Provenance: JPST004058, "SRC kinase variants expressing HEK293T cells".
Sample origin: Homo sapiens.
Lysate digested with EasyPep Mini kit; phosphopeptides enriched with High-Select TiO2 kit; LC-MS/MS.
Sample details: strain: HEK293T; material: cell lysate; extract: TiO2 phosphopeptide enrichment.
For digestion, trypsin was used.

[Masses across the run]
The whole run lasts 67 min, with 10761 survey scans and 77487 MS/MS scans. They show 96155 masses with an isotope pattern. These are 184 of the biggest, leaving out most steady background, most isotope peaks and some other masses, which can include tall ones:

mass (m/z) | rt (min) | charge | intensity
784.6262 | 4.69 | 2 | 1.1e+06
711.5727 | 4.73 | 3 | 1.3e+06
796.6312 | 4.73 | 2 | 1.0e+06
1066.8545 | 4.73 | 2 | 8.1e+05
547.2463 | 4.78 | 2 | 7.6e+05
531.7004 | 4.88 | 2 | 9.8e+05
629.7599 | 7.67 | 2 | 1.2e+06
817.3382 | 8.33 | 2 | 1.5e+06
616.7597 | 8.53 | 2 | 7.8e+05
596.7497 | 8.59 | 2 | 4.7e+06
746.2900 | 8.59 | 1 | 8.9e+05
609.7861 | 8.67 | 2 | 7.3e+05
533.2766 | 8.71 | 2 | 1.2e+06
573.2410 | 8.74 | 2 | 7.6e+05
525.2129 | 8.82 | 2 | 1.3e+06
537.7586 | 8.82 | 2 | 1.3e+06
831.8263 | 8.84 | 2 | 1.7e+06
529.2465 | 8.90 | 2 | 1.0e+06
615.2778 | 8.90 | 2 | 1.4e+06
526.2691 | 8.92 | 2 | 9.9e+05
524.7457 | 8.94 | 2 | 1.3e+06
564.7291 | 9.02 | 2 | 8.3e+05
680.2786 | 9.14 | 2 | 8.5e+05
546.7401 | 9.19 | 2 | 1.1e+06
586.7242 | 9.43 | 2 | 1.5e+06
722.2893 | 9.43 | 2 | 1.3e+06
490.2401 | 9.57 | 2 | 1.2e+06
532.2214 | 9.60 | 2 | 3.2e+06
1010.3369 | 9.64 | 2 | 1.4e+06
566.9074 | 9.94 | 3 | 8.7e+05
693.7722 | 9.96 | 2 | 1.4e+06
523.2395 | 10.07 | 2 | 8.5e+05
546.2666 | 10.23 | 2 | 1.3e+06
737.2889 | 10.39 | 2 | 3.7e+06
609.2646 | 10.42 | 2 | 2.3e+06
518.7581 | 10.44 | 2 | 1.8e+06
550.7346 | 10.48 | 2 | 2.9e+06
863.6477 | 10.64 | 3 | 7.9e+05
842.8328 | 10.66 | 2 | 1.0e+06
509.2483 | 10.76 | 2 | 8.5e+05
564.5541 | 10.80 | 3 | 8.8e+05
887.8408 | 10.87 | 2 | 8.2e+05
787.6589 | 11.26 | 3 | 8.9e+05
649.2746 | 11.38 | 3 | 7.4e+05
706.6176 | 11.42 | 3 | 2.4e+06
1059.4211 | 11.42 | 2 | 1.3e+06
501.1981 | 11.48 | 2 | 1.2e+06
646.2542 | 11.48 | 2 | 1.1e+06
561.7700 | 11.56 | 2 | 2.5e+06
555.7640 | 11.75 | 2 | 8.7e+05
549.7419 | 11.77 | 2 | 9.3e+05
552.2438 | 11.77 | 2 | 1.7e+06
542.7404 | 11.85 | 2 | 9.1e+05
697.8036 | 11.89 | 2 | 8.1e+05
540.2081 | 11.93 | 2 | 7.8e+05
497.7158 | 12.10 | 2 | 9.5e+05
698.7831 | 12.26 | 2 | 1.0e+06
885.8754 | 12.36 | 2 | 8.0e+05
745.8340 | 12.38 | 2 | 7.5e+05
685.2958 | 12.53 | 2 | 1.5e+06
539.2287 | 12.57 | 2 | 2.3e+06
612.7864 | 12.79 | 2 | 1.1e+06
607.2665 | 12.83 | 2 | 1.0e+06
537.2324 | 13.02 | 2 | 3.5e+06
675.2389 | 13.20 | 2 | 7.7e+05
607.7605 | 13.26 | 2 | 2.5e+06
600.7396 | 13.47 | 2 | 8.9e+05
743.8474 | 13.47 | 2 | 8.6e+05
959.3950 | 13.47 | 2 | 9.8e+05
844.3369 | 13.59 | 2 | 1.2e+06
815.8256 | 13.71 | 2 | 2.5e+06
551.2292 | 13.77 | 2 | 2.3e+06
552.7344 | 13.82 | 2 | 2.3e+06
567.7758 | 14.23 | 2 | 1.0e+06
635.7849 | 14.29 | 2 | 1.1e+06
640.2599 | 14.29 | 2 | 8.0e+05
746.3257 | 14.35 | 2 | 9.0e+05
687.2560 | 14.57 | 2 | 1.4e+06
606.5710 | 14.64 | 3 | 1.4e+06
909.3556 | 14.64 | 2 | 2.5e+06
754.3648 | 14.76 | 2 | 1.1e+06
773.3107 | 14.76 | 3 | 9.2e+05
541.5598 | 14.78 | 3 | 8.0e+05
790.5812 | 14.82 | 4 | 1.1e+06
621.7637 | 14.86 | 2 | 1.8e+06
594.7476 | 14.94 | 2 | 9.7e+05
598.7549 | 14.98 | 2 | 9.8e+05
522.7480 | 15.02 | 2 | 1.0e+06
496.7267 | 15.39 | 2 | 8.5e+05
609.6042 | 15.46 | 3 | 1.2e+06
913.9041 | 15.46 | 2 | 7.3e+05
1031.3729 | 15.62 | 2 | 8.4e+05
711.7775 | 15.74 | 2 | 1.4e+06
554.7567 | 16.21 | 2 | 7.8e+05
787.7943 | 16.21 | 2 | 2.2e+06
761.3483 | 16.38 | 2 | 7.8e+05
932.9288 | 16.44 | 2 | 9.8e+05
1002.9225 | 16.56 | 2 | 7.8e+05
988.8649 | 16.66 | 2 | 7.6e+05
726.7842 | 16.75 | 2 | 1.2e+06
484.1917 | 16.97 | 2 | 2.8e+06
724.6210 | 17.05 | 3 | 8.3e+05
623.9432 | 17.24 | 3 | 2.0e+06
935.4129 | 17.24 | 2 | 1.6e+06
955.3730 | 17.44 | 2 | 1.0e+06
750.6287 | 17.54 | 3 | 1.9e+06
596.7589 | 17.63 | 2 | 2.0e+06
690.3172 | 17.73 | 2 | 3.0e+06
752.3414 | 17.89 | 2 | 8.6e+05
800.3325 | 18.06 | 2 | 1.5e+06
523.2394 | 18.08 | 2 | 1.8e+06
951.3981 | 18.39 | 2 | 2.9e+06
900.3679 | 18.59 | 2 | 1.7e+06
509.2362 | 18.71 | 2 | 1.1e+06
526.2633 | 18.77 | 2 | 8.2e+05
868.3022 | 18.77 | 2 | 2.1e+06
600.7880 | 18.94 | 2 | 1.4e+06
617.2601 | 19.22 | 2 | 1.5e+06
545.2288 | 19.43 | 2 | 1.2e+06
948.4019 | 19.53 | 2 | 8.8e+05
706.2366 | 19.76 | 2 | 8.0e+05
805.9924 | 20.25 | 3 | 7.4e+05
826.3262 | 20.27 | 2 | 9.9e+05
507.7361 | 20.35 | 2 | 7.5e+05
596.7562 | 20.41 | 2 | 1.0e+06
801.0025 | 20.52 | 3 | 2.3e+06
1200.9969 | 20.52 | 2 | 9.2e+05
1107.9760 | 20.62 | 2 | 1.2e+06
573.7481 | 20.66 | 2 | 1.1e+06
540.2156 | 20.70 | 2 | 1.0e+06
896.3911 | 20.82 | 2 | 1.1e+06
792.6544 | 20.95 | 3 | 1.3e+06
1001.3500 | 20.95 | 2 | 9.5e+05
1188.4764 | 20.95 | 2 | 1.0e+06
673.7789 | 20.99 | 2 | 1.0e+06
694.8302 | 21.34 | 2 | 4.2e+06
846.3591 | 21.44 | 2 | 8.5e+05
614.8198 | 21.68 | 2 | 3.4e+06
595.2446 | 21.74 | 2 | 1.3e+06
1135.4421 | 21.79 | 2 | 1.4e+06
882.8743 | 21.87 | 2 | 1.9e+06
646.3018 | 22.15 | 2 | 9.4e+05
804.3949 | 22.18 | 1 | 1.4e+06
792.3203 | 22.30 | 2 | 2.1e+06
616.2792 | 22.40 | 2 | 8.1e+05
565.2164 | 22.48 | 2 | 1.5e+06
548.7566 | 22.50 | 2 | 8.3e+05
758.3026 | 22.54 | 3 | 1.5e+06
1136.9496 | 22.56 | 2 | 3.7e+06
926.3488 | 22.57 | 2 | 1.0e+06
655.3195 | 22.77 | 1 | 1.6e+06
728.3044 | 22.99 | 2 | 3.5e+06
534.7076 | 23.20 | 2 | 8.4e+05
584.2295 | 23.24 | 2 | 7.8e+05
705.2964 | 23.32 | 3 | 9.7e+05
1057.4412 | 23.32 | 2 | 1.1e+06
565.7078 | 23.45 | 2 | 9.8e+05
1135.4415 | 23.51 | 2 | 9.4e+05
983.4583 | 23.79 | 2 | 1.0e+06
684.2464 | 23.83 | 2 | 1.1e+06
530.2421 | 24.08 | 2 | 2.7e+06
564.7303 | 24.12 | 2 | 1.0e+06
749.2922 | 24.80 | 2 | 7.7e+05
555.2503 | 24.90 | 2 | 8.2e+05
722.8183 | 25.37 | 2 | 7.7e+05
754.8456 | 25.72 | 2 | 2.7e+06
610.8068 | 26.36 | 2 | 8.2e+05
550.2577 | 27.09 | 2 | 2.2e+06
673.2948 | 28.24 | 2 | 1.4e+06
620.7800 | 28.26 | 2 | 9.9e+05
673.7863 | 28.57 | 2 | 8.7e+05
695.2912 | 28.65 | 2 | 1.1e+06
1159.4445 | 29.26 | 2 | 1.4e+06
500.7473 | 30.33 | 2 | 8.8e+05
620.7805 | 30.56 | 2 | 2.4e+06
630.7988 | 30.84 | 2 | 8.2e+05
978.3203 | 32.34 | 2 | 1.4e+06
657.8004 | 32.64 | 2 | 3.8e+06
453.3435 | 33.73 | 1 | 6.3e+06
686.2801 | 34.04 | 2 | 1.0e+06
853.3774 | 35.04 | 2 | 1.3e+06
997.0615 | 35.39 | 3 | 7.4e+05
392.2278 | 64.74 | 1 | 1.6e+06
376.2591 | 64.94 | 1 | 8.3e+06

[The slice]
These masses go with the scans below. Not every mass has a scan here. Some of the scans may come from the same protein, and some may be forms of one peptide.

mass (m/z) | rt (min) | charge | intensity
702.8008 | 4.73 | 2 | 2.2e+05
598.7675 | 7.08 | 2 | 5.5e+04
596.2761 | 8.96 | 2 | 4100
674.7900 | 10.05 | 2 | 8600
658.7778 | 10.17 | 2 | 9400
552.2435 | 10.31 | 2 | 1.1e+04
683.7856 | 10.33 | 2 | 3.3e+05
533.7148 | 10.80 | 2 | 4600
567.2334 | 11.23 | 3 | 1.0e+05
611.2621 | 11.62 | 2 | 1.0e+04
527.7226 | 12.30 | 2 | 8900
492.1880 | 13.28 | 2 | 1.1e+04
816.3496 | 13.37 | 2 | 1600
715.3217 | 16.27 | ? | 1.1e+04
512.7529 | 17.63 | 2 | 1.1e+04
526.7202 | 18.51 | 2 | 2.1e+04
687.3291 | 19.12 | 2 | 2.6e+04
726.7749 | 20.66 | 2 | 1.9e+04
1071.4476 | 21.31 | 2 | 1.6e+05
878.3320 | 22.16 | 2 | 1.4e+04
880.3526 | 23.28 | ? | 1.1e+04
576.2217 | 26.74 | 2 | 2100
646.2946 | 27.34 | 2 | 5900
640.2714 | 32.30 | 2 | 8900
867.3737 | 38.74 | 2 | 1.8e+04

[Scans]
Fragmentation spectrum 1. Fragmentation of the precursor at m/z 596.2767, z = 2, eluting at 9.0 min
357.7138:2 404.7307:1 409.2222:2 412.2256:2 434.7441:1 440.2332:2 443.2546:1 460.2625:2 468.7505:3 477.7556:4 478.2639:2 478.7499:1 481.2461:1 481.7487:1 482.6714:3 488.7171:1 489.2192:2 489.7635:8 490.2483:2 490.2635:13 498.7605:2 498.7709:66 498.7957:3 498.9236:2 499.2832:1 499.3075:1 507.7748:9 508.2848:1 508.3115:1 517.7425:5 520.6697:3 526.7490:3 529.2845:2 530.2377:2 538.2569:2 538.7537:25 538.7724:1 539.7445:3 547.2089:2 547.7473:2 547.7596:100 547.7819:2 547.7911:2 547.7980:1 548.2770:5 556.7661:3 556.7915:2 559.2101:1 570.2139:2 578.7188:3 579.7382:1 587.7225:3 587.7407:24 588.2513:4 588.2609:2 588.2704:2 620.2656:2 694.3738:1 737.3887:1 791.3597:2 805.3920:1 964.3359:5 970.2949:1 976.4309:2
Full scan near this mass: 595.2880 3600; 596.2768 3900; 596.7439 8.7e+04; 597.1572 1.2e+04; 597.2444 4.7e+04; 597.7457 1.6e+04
Best match: SKC(cam)GPVGSDER [60%]
Peak labels: 976.4309 (y9); 488.7171 (y9(2+)); 530.2377 (b5)

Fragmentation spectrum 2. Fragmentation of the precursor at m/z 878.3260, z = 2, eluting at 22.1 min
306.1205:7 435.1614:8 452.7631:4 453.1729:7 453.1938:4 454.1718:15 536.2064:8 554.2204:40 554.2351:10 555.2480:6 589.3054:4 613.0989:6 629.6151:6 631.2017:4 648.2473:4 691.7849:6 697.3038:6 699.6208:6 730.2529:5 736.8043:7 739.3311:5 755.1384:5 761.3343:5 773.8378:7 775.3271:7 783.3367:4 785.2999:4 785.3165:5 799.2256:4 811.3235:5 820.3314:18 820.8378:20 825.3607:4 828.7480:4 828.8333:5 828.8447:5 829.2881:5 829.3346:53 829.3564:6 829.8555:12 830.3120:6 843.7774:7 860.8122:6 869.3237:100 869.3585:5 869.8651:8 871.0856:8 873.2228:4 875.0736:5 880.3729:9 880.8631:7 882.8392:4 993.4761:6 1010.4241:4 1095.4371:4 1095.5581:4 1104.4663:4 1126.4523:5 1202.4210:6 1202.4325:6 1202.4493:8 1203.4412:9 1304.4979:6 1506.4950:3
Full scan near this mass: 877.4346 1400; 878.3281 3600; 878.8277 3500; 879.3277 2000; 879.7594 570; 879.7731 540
Best match: EGHETPMDIDS(ph)DDSK [45%] or EGHETPMDIDSDDS(ph)K [45%]
Localization is not certain.
Peak labels, assuming the first: 631.2017 (y5); 1202.4325 (y10); 785.2999 (y13(2+)); 453.1729 (b4); 554.2204 (b5); 1010.4241 (b9); 648.2473 (y6-98); 761.3343 (y7-98); 1104.4663 (y10-98); 306.1205 (b3-18); 435.1614 (b4-18); 536.2064 (b5-18); 829.3346 (precursor-98(2+)); 869.3237 (precursor-18(2+)); 1203.4412 (y10 iso1)

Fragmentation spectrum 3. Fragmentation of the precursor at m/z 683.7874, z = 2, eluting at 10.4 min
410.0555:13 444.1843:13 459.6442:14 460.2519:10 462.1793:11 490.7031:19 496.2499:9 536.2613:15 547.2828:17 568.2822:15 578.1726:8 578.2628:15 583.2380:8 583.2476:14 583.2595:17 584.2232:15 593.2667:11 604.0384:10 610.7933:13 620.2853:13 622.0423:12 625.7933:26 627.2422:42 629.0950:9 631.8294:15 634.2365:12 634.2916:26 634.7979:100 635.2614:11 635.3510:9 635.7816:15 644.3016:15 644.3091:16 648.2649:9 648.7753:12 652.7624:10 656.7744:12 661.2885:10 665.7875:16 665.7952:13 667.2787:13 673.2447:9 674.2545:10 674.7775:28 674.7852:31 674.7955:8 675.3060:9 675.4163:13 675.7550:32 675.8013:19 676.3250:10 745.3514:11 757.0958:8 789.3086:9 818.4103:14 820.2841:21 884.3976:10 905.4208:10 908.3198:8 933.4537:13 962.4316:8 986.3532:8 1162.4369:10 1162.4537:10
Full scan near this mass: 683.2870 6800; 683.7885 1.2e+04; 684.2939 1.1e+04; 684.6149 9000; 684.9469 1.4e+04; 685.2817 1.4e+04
Best match: LSGEHS(ph)ESSTPR [65%]
Peak labels: 460.2519 (y4); 547.2828 (y5); 676.3250 (y6); 627.2422 (y11(2+)); 820.2841 (b7); 745.3514 (y7-98); 593.2667 (b6-98); 634.7979 (precursor-98(2+)); 674.7775 (precursor-18(2+))

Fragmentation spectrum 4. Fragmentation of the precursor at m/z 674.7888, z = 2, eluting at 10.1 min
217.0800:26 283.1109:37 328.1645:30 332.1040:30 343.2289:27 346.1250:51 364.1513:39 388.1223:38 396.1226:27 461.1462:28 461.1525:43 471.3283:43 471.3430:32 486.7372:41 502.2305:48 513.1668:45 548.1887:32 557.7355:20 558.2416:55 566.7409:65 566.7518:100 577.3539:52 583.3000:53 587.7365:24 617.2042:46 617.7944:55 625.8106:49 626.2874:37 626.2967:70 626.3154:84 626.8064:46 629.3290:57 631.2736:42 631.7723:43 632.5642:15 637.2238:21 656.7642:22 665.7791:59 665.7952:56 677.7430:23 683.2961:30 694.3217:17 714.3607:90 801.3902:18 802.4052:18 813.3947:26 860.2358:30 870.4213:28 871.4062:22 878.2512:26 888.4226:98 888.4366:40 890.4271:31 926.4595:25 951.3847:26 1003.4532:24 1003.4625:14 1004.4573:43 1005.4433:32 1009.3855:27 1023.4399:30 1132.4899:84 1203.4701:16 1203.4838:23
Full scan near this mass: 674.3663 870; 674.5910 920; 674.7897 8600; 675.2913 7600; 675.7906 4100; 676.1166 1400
Best match: SEEDSSY(ph)KPVK [99%]
Peak labels: 343.2289 (y3); 471.3283 (y4); 714.3607 (y5); 801.3902 (y6); 888.4226 (y7); 1003.4532 (y8); 502.2305 (y8(2+)); 1132.4899 (y9); 566.7518 (y9(2+)); 631.2736 (y10(2+)); 217.0800 (b2); 346.1250 (b3); 461.1525 (b4); 548.1887 (b5); 878.2512 (b7); 870.4213 (y7-18); 871.4062 (y7-17); 558.2416 (y9-17(2+)); 617.2042 (b6-18); 860.2358 (b7-18); 625.8106 (precursor-98(2+)); 665.7791 (precursor-18(2+)); 631.7723 (y10(2+) iso1)

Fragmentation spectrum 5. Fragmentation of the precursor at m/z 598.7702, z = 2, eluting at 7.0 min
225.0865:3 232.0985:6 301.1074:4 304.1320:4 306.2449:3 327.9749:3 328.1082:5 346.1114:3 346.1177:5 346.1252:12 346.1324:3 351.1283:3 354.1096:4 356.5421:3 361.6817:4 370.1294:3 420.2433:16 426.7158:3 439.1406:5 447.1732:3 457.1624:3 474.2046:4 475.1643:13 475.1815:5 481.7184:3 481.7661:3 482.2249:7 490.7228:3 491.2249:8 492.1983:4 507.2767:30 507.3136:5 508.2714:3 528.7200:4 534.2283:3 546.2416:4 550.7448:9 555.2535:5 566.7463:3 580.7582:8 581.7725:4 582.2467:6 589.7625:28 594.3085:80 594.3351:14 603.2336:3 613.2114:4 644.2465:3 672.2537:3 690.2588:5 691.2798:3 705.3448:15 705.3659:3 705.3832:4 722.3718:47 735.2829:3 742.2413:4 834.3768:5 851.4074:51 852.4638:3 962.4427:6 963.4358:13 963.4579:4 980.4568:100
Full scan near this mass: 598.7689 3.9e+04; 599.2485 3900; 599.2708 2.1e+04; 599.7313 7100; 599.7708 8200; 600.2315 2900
Best match: SEEEQSSSSVK [99%]
Peak labels: 420.2433 (y4); 507.2767 (y5); 594.3085 (y6); 722.3718 (y7); 361.6817 (y7(2+)); 851.4074 (y8); 980.4568 (y9); 490.7228 (y9(2+)); 555.2535 (y10(2+)); 346.1252 (b3); 475.1643 (b4); 603.2336 (b5); 690.2588 (b6); 705.3448 (y7-17); 834.3768 (y8-17); 962.4427 (y9-18); 963.4358 (y9-17); 481.7184 (y9-18(2+)); 482.2249 (y9-17(2+)); 546.2416 (y10-18(2+)); 328.1082 (b3-18); 457.1624 (b4-18); 672.2537 (b6-18); 447.1732 (a4); 589.7625 (precursor-18(2+))

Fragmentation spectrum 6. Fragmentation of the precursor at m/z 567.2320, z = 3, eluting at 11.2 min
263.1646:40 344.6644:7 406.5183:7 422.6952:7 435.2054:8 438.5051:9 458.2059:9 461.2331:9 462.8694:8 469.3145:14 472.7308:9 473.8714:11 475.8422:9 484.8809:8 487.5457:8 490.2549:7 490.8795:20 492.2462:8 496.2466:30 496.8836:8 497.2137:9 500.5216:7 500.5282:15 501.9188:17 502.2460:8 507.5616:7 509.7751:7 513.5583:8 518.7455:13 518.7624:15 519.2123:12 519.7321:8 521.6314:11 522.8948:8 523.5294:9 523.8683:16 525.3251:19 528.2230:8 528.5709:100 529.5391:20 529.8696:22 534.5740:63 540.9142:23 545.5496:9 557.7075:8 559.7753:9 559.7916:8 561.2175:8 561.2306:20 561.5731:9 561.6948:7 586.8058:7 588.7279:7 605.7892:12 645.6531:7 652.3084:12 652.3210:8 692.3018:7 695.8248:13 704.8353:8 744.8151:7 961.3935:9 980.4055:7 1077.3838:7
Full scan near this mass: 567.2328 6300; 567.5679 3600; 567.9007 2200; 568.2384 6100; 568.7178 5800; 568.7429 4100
Best match: LSGEHS(ph)ESST(ph)PRPR [20%] or LSGEHSES(ph)ST(ph)PRPR [10%] or LSGEHSESS(ph)T(ph)PRPR [10%] or LS(ph)GEHSESST(ph)PRPR [5%]
Localization is not certain.
Peak labels, assuming the first: 525.3251 (y4); 263.1646 (y4(2+)); 588.7279 (y9(2+)); 500.5282 (y12(3+)); 529.5391 (y13(3+)); 344.6644 (y5-18(2+)); 744.8151 (y13-98(2+)); 1077.3838 (b10-98); 534.5740 (precursor-98(3+)); 561.2306 (precursor-18(3+)); 529.8696 (y13(3+) iso1)

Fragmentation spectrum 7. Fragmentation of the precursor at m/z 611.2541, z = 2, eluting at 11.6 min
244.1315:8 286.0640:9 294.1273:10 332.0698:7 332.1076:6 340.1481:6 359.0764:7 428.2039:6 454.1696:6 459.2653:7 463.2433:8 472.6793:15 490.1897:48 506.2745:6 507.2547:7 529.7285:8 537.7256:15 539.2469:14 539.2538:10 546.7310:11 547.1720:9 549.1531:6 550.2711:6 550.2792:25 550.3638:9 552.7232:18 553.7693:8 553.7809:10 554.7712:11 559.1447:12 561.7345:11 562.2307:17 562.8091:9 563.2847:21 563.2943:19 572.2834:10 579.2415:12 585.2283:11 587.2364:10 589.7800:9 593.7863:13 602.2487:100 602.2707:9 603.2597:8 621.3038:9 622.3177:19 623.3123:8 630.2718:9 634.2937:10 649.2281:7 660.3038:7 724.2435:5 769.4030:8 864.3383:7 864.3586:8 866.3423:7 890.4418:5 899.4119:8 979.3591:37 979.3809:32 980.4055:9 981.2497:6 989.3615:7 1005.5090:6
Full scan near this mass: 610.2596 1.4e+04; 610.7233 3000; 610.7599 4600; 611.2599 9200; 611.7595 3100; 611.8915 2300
Best match: EIDY(ph)ASC(cam)KR [99%]
Peak labels: 463.2433 (y3); 550.2792 (y4); 621.3038 (y5); 864.3383 (y6); 979.3809 (y7); 490.1897 (y7(2+)); 546.7310 (y8(2+)); 537.7256 (y8-18(2+)); 340.1481 (b3-18); 602.2487 (precursor-18(2+))

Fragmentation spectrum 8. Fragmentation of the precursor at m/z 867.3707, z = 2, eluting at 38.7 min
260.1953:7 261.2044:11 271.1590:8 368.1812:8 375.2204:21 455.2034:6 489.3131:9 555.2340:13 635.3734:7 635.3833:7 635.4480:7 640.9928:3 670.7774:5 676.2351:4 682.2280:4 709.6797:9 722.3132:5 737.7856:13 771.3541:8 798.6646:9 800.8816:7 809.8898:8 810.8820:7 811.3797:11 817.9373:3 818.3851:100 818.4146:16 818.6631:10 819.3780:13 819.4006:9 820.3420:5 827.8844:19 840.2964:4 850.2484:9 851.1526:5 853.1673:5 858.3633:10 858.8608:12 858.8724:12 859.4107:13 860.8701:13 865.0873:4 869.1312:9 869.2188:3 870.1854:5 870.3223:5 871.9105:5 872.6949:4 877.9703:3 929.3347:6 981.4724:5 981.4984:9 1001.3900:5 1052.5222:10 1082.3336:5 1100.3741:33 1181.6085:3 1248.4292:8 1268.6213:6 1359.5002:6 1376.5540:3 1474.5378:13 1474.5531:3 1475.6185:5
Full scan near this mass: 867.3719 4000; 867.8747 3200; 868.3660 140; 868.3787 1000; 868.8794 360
Best match: no peptide assigned

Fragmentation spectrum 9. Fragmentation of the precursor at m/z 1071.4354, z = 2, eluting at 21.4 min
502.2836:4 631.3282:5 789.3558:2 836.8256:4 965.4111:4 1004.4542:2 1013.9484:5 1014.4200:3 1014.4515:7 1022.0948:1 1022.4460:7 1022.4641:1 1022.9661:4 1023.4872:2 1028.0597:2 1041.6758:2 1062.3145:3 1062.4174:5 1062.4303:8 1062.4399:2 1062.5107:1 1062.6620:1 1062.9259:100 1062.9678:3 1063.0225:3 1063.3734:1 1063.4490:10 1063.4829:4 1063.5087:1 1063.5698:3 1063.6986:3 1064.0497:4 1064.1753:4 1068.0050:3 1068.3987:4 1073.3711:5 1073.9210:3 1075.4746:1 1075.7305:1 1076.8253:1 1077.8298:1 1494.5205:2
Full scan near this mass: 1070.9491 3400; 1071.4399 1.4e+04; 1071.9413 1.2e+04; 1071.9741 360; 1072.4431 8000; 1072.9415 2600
Best match: QLLDS(ph)DEEQEEDEGRNR [60%]
Peak labels: 502.2836 (y4); 631.3282 (y5); 1004.4542 (y8); 1494.5205 (b12-17); 1022.4460 (precursor-98(2+)); 1062.4303 (precursor-18(2+)); 1062.9259 (precursor-17(2+))

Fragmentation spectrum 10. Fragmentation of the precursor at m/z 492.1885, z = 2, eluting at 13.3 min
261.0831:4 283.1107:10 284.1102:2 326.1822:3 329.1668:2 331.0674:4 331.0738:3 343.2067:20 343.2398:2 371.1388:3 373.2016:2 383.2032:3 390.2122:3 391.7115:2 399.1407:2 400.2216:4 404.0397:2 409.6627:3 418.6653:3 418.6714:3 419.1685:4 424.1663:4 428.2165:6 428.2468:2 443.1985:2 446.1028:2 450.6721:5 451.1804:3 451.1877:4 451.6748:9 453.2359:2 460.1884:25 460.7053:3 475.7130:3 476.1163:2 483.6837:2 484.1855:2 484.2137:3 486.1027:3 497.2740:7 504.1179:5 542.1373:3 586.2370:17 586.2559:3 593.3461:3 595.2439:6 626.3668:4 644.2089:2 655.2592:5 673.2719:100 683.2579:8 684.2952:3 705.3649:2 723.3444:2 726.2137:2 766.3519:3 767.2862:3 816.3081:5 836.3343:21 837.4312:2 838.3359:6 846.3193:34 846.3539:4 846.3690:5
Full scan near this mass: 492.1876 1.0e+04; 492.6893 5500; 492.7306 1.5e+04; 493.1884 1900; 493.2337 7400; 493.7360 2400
Best match: M(ox)YSY(ph)PAR [99%]
Peak labels: 343.2067 (y3); 586.2370 (y4); 673.2719 (y5); 836.3343 (y6); 418.6714 (y6(2+)); 326.1822 (y3-17); 655.2592 (y5-18); 409.6627 (y6-18(2+)); 283.1107 (a2); 443.1985 (precursor-98(2+)); 460.1884 (precursor-64(2+)); 331.0674 (SY(ph) internal)

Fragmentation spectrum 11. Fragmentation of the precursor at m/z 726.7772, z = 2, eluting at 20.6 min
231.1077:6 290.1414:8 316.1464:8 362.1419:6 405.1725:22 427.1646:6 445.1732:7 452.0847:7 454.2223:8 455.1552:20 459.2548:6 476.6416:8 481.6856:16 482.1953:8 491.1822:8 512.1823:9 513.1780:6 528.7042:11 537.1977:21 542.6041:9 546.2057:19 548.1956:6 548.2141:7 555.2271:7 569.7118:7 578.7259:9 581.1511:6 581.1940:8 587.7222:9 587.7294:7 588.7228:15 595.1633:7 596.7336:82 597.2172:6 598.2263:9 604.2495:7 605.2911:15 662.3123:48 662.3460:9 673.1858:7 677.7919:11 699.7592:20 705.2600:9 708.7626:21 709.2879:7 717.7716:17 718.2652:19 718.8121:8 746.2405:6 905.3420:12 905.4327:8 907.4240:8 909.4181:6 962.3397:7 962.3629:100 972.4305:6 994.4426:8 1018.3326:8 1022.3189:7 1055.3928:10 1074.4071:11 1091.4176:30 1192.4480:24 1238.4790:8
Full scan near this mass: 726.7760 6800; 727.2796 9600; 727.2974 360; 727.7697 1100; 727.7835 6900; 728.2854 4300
Best match: EMTEGY(ph)GSLDDR [90%]
Peak labels: 290.1414 (y2); 405.1725 (y3); 605.2911 (y5); 662.3123 (y6); 905.3420 (y7); 962.3629 (y8); 481.6856 (y8(2+)); 1091.4176 (y9); 546.2057 (y9(2+)); 1192.4480 (y10); 596.7336 (y10(2+)); 362.1419 (b3); 491.1822 (b4); 548.1956 (b5); 537.1977 (y9-18(2+)); 587.7222 (y10-18(2+)); 677.7919 (precursor-98(2+)); 717.7716 (precursor-18(2+)); 718.2652 (precursor-17(2+))

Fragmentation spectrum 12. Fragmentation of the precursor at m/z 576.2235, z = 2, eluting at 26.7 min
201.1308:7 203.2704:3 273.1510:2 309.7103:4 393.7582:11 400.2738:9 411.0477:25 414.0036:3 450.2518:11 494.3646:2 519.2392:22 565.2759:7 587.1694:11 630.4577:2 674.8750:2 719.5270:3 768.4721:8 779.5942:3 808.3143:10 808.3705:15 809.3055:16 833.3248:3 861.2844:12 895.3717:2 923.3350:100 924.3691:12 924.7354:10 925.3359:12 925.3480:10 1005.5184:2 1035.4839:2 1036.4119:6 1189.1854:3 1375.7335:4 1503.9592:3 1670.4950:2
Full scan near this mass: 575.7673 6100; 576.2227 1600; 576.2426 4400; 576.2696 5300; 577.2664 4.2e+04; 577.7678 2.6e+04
Best match: DLDY(ph)DFQR [99%]
Peak labels: 450.2518 (y3); 565.2759 (y4); 808.3143 (y5); 923.3350 (y6); 1036.4119 (y7); 587.1694 (b4)

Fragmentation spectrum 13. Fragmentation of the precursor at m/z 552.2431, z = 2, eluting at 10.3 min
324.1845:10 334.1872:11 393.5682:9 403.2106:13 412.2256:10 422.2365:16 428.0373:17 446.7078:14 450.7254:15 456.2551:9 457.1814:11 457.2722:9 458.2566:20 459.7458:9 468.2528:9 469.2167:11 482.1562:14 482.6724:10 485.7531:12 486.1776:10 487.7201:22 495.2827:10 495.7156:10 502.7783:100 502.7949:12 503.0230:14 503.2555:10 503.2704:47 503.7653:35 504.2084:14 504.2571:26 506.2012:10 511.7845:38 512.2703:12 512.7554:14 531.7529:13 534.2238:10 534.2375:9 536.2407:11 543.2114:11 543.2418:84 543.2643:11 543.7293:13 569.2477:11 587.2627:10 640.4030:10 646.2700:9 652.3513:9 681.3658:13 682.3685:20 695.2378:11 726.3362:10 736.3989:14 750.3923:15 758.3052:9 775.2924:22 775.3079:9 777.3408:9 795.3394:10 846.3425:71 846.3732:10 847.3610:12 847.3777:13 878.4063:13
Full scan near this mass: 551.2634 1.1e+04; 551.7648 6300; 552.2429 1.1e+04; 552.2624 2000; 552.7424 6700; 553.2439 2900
Best match: EKAEEVY(ph)R [99%]
Peak labels: 646.2700 (y4); 775.3079 (y5); 846.3425 (y6); 487.7201 (y7(2+)); 587.2627 (b5); 569.2477 (b5-18); 503.2555 (precursor-98(2+)); 543.2418 (precursor-18(2+)); 543.7293 (precursor-17(2+))

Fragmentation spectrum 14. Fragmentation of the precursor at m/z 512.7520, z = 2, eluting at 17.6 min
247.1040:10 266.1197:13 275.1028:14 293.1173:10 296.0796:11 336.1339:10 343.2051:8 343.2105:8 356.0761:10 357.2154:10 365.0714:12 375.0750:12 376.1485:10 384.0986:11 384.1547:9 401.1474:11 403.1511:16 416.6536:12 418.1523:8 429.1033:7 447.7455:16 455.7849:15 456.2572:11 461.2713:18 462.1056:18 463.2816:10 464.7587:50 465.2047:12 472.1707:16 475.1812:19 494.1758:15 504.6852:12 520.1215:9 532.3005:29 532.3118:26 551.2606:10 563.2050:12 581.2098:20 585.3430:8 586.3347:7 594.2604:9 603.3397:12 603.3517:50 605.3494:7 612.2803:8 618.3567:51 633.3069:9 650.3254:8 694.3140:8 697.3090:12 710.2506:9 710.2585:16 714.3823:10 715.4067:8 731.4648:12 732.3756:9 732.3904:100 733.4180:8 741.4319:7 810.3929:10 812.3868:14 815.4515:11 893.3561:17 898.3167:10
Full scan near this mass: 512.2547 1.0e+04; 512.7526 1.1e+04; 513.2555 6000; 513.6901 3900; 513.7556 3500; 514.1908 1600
Best match: EYEAALNSK [99%]
Peak labels: 461.2713 (y4); 532.3118 (y5); 603.3517 (y6); 732.3904 (y7); 293.1173 (b2); 585.3430 (y6-18); 714.3823 (y7-18); 275.1028 (b2-18); 475.1812 (b4-18)

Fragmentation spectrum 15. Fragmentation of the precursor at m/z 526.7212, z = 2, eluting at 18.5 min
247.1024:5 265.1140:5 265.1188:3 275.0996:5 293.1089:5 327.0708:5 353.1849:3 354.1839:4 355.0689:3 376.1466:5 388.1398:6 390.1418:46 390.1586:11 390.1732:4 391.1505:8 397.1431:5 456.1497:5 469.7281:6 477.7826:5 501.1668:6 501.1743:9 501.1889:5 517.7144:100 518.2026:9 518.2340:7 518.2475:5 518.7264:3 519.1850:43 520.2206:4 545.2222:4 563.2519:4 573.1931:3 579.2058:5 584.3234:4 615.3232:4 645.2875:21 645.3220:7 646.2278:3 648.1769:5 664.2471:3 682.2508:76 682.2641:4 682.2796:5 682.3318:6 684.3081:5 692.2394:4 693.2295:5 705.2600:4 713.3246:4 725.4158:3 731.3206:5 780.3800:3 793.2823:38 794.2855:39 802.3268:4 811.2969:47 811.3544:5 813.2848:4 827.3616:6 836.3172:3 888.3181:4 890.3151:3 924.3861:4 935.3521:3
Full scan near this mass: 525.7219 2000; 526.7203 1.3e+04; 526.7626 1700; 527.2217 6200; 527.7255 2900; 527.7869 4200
Best match: QIEYEY(ph)K [99%]
Peak labels: 390.1418 (y2); 519.1850 (y3); 682.2508 (y4); 811.2969 (y5); 924.3861 (y6); 501.1743 (y3-18); 664.2471 (y4-18); 793.2823 (y5-18); 397.1431 (y5-18(2+)); 353.1849 (b3-18); 645.2875 (b5-18); 888.3181 (b6-18); 517.7144 (precursor-18(2+)); 518.2026 (precursor-17(2+)); 794.2855 (y5-18 iso1)

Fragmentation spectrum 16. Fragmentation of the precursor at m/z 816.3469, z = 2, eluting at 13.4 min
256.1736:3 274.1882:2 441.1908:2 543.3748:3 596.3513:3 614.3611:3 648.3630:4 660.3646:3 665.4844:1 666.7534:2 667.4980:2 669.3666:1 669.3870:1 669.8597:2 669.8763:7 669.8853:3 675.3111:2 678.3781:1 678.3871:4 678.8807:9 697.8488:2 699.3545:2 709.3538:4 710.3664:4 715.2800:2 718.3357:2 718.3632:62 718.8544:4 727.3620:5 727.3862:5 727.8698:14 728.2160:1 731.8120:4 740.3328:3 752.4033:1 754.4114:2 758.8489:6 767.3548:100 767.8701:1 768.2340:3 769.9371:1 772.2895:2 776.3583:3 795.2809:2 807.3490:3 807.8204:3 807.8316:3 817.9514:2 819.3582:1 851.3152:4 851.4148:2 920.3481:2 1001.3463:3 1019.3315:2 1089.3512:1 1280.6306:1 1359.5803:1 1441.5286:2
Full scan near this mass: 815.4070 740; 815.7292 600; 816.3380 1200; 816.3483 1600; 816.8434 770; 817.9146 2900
Best match: VTVSRAS(ph)S(ph)SRS(ph)VR [30%] or VTVSRAS(ph)SS(ph)RS(ph)VR [20%] or VTVSRAS(ph)S(ph)S(ph)RSVR [10%] or VTVSRASS(ph)S(ph)RS(ph)VR [5%]
Localization is not certain.
Peak labels, assuming the first: 274.1882 (y2); 441.1908 (y3); 851.3152 (y6); 1089.3512 (y8); 666.7534 (y10(2+)); 614.3611 (b6); 920.3481 (y7-98); 596.3513 (b6-18); 1359.5803 (b12-98); 767.3548 (precursor-98(2+)); 807.8204 (precursor-17(2+))

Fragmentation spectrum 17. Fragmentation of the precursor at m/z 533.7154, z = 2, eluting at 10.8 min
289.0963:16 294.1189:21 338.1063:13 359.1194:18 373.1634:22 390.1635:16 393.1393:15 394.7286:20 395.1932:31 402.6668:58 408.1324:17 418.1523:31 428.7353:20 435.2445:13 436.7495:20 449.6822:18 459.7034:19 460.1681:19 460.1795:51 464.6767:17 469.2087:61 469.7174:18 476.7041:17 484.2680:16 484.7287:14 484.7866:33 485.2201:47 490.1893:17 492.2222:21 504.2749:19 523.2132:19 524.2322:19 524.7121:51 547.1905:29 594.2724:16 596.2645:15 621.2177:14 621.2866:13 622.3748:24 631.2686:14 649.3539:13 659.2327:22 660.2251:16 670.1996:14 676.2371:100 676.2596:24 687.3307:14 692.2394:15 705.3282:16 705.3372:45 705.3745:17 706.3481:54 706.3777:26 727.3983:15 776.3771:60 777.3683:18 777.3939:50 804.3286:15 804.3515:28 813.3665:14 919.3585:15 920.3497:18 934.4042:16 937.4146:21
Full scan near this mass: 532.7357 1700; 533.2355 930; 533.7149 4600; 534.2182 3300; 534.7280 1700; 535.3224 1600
Best match: FDKEEY(ph)R [99%]
Peak labels: 418.1523 (y2); 547.1905 (y3); 676.2371 (y4); 804.3286 (y5); 402.6668 (y5(2+)); 919.3585 (y6); 460.1795 (y6(2+)); 631.2686 (b5-18); 484.7287 (precursor-98(2+)); 524.7121 (precursor-18(2+))

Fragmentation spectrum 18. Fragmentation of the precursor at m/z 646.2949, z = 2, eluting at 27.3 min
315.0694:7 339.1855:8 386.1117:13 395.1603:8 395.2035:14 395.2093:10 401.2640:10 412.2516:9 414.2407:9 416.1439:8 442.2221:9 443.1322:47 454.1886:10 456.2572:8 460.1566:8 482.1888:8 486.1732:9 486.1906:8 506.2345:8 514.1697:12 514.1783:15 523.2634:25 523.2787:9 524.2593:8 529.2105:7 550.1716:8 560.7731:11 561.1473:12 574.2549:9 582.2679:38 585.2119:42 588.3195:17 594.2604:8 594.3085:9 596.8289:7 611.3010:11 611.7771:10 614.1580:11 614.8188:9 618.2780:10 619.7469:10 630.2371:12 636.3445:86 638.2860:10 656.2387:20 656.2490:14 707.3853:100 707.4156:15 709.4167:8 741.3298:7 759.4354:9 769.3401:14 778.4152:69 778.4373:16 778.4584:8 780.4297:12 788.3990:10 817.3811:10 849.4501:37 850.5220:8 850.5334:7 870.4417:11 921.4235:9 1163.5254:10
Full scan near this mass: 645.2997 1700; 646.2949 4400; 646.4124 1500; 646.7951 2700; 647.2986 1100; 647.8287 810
Best match: AGAY(ph)AAALQGYR [99%]
Peak labels: 395.2035 (y3); 523.2634 (y4); 636.3445 (y5); 707.3853 (y6); 778.4152 (y7); 849.4501 (y8); 1163.5254 (y10); 582.2679 (y10(2+)); 443.1322 (b4); 514.1697 (b5); 585.2119 (b6); 656.2490 (b7); 769.3401 (b8); 506.2345 (y4-17); 486.1732 (a5); 741.3298 (a8); 386.1117 (AY(ph)A internal)

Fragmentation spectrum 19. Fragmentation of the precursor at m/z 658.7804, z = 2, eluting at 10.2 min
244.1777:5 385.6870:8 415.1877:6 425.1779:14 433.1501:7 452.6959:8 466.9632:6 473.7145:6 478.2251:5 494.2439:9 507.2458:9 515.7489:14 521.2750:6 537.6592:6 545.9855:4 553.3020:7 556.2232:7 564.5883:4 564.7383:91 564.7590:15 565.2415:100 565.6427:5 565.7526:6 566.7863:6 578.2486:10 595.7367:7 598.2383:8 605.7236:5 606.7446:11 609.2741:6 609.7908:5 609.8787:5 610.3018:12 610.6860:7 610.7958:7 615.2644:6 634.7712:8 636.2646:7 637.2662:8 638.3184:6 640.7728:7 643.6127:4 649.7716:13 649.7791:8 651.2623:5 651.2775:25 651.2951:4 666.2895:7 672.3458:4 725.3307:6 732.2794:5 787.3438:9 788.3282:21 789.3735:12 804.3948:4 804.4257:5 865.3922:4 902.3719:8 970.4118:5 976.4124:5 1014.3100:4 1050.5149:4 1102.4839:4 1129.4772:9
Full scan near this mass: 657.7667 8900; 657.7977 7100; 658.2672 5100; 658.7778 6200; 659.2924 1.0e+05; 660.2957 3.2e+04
Best match: STPENHPET(ph)PK [99%]
Peak labels: 425.1779 (y3); 651.2775 (y5); 788.3282 (y6); 902.3719 (y7); 564.7383 (y9(2+)); 615.2644 (y10(2+)); 415.1877 (b4); 666.2895 (b6); 553.3020 (y5-98); 804.3948 (y7-98); 515.7489 (y9-98(2+)); 556.2232 (y9-17(2+)); 606.7446 (y10-17(2+)); 609.7908 (precursor-98(2+)); 649.7716 (precursor-18(2+)); 565.2415 (y9(2+) iso1)

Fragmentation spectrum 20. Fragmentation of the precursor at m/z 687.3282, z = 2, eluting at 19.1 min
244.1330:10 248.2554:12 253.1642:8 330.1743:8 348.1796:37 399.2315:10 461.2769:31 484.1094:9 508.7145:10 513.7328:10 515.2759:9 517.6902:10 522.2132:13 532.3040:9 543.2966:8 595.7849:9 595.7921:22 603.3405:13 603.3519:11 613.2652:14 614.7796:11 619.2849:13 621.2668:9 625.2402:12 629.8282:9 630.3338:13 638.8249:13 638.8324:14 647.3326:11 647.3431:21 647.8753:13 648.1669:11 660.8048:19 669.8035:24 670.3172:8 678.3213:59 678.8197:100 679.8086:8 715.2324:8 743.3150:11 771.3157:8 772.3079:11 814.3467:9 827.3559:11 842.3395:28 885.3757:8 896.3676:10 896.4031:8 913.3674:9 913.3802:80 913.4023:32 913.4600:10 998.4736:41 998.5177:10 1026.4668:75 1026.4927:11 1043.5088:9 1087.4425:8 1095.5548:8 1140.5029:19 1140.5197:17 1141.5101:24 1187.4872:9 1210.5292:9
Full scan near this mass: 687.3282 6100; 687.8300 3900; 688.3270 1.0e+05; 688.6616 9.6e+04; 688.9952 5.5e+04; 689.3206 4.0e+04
Relative to scan 14, the neutral mass is about 349.15 Da heavier. The peaks in common include that scan's y4, y5 and y6.
Best match: LREY(ph)EAALNSK [99%]
Peak labels: 348.1796 (y3); 461.2769 (y4); 532.3040 (y5); 603.3405 (y6); 399.2315 (b3); 771.3157 (b5); 842.3395 (b6); 913.3802 (b7); 1026.4668 (b8); 513.7328 (b8(2+)); 1140.5029 (b9); 330.1743 (y3-18); 515.2759 (y5-17); 1087.4425 (y9-17); 253.1642 (b2-17); 625.2402 (b4-17); 896.3676 (b7-17); 1210.5292 (b10-17); 814.3467 (a6); 885.3757 (a7); 678.3213 (precursor-18(2+)); 678.8197 (precursor-17(2+)); 1141.5101 (b9 iso1)

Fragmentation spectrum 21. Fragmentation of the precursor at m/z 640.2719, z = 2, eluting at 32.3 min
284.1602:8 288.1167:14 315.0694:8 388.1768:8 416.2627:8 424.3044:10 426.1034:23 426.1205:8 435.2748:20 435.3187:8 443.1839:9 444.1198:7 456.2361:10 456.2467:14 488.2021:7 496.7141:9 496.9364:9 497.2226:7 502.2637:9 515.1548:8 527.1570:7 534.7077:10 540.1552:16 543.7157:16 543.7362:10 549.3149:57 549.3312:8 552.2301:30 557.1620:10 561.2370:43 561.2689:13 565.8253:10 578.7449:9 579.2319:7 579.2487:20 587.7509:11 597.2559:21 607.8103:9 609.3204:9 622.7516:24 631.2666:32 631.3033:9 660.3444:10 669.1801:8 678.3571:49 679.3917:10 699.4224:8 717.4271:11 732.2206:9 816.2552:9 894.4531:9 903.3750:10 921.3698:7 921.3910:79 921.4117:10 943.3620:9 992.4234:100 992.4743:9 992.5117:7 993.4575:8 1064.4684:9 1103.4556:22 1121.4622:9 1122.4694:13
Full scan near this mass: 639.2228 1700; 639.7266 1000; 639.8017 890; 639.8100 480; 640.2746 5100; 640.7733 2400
Best match: SAEAY(ph)ENFLR [99%]
Peak labels: 435.2748 (y3); 549.3149 (y4); 678.3571 (y5); 921.3910 (y6); 992.4234 (y7); 496.7141 (y7(2+)); 1121.4622 (y8); 561.2370 (y8(2+)); 288.1167 (b3); 660.3444 (y5-18); 903.3750 (y6-18); 488.2021 (y7-17(2+)); 1103.4556 (y8-18); 552.2301 (y8-18(2+)); 587.7509 (y9-18(2+)); 631.2666 (precursor-18(2+)); 426.1034 (EAY(ph)-18 internal); 444.1198 (EAY(ph) internal); 515.1548 (AEAY(ph) internal)

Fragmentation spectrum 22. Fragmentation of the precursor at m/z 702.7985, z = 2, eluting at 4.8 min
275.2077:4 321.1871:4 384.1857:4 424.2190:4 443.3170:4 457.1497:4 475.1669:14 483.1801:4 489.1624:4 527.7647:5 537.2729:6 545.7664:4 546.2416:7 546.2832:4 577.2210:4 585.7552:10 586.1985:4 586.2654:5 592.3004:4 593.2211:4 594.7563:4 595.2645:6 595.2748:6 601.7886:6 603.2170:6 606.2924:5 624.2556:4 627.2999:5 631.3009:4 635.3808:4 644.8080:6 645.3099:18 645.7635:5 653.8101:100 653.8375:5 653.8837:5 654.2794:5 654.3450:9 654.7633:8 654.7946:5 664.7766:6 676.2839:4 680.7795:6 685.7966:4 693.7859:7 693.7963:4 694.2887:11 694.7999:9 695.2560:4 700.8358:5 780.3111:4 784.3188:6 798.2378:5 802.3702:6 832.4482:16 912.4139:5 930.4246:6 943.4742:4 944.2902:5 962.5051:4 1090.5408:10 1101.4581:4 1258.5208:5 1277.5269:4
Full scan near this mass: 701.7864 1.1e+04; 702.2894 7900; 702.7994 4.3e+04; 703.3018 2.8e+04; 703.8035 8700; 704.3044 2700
Best match: SEEEQS(ph)SSSVKK [35%] or SEEEQSSS(ph)SVKK [20%] or SEEEQSS(ph)SSVKK [20%] or SEEEQSSSS(ph)VKK [20%]
Localization is not certain.
Peak labels, assuming the first: 275.2077 (y2); 635.3808 (y6); 802.3702 (y7); 930.4246 (y8); 594.7563 (y10(2+)); 475.1669 (b4); 603.2170 (b5); 944.2902 (b8); 832.4482 (y8-98); 912.4139 (y8-18); 1090.5408 (y10-98); 545.7664 (y10-98(2+)); 585.7552 (y10-18(2+)); 457.1497 (b4-18); 586.1985 (b5-17); 653.8101 (precursor-98(2+)); 693.7963 (precursor-18(2+)); 694.2887 (precursor-17(2+))

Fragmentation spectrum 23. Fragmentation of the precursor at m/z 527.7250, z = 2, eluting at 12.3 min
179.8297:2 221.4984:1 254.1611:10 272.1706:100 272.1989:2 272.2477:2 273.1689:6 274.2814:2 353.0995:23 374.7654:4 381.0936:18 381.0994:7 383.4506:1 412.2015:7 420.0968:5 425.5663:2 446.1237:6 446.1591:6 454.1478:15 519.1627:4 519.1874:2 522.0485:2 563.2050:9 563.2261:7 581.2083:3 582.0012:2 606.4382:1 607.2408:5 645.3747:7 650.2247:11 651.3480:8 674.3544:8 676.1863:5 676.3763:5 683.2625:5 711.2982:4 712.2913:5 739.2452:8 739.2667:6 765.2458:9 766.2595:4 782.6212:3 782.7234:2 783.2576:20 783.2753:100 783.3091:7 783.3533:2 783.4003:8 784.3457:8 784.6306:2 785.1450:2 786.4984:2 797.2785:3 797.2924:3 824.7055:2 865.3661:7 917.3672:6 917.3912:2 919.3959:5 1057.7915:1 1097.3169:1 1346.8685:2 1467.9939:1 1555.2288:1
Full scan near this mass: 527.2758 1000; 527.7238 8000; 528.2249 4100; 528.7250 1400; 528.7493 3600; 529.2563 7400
Best match: HY(ph)TVSDPR [90%]
Peak labels: 272.1706 (y2); 674.3544 (y6); 917.3672 (y7); 381.0936 (b2); 581.2083 (b4); 783.2753 (b6); 254.1611 (y2-18); 563.2050 (b4-18); 650.2247 (b5-18); 765.2458 (b6-18); 353.0995 (a2); 454.1478 (a3)

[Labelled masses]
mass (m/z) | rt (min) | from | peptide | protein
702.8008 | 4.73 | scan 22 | SEEEQS(ph)SSSVKK (site uncertain) | HNRNPC
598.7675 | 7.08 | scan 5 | SEEEQSSSSVK | HNRNPC
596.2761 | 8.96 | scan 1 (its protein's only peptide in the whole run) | SKC(cam)GPVGSDER (uncertain) | GIMAP2, if the peptide is right (rests on one peptide)
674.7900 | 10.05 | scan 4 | SEEDSSY(ph)KPVK | NIPBL
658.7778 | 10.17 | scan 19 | STPENHPET(ph)PK | NIPBL
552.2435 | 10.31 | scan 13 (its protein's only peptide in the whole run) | EKAEEVY(ph)R | CHMP7 (rests on one peptide)
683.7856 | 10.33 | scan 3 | LSGEHS(ph)ESSTPR (uncertain) | POGZ, if the peptide is right
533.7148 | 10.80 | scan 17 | FDKEEY(ph)R | DDX10
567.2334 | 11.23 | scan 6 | LSGEHS(ph)ESST(ph)PRPR (only a guess) | POGZ, if the peptide is right
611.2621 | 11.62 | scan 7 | EIDY(ph)ASC(cam)KR | SIN3A (or a close relative)
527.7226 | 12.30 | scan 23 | HY(ph)TVSDPR | SNX15
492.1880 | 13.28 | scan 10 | M(ox)YSY(ph)PAR | HNRNPC
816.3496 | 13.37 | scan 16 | VTVSRAS(ph)S(ph)SRS(ph)VR (only a guess) | LMNB1, if the peptide is right
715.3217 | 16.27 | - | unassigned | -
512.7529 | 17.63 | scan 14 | EYEAALNSK | LMNB1
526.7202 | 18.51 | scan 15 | QIEYEY(ph)K | LMNB1
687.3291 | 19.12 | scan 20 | LREY(ph)EAALNSK | LMNB1
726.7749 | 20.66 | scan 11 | EMTEGY(ph)GSLDDR | TIMELESS
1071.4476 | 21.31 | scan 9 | QLLDS(ph)DEEQEEDEGRNR (uncertain) | TIMELESS, if the peptide is right
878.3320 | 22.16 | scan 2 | EGHETPMDIDS(ph)DDSK (site uncertain) | DTX3L
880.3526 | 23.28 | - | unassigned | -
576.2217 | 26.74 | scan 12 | DLDY(ph)DFQR | HNRNPC
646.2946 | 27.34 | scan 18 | AGAY(ph)AAALQGYR | SNX15
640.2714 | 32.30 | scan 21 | SAEAY(ph)ENFLR | SIN3A
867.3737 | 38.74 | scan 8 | unassigned | -

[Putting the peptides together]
- Scans 4 and 19: 2 peptides of Nipped-B-like protein (NIPBL, Q6KC79). These scans cover residues 591-601 and 1958-1968 of its 2804 residues.
- Scans 5, 10, 12 and 22: 4 peptides of Heterogeneous nuclear ribonucleoproteins C1/C2 (HNRNPC, P07910). These scans cover residues 123-130, 136-142 and 233-244 of its 306 residues.
- Scans 7 and 21: 2 peptides of Paired amphipathic helix protein Sin3a (SIN3A, Q96ST3). These scans cover residues 476-485 and 545-553 of its 1273 residues. 1 of the peptides could also come from a close relative.
- Scans 14, 15 and 20: 3 peptides of Lamin-B1 (LMNB1, P20700). These scans cover residues 135-145 and 235-241 of its 586 residues. Scan 16 may belong here too.
- Scans 18 and 23: 2 peptides of Sorting nexin-15 (SNX15, Q9NRS6). These scans cover residues 12-19 and 285-296 of its 342 residues.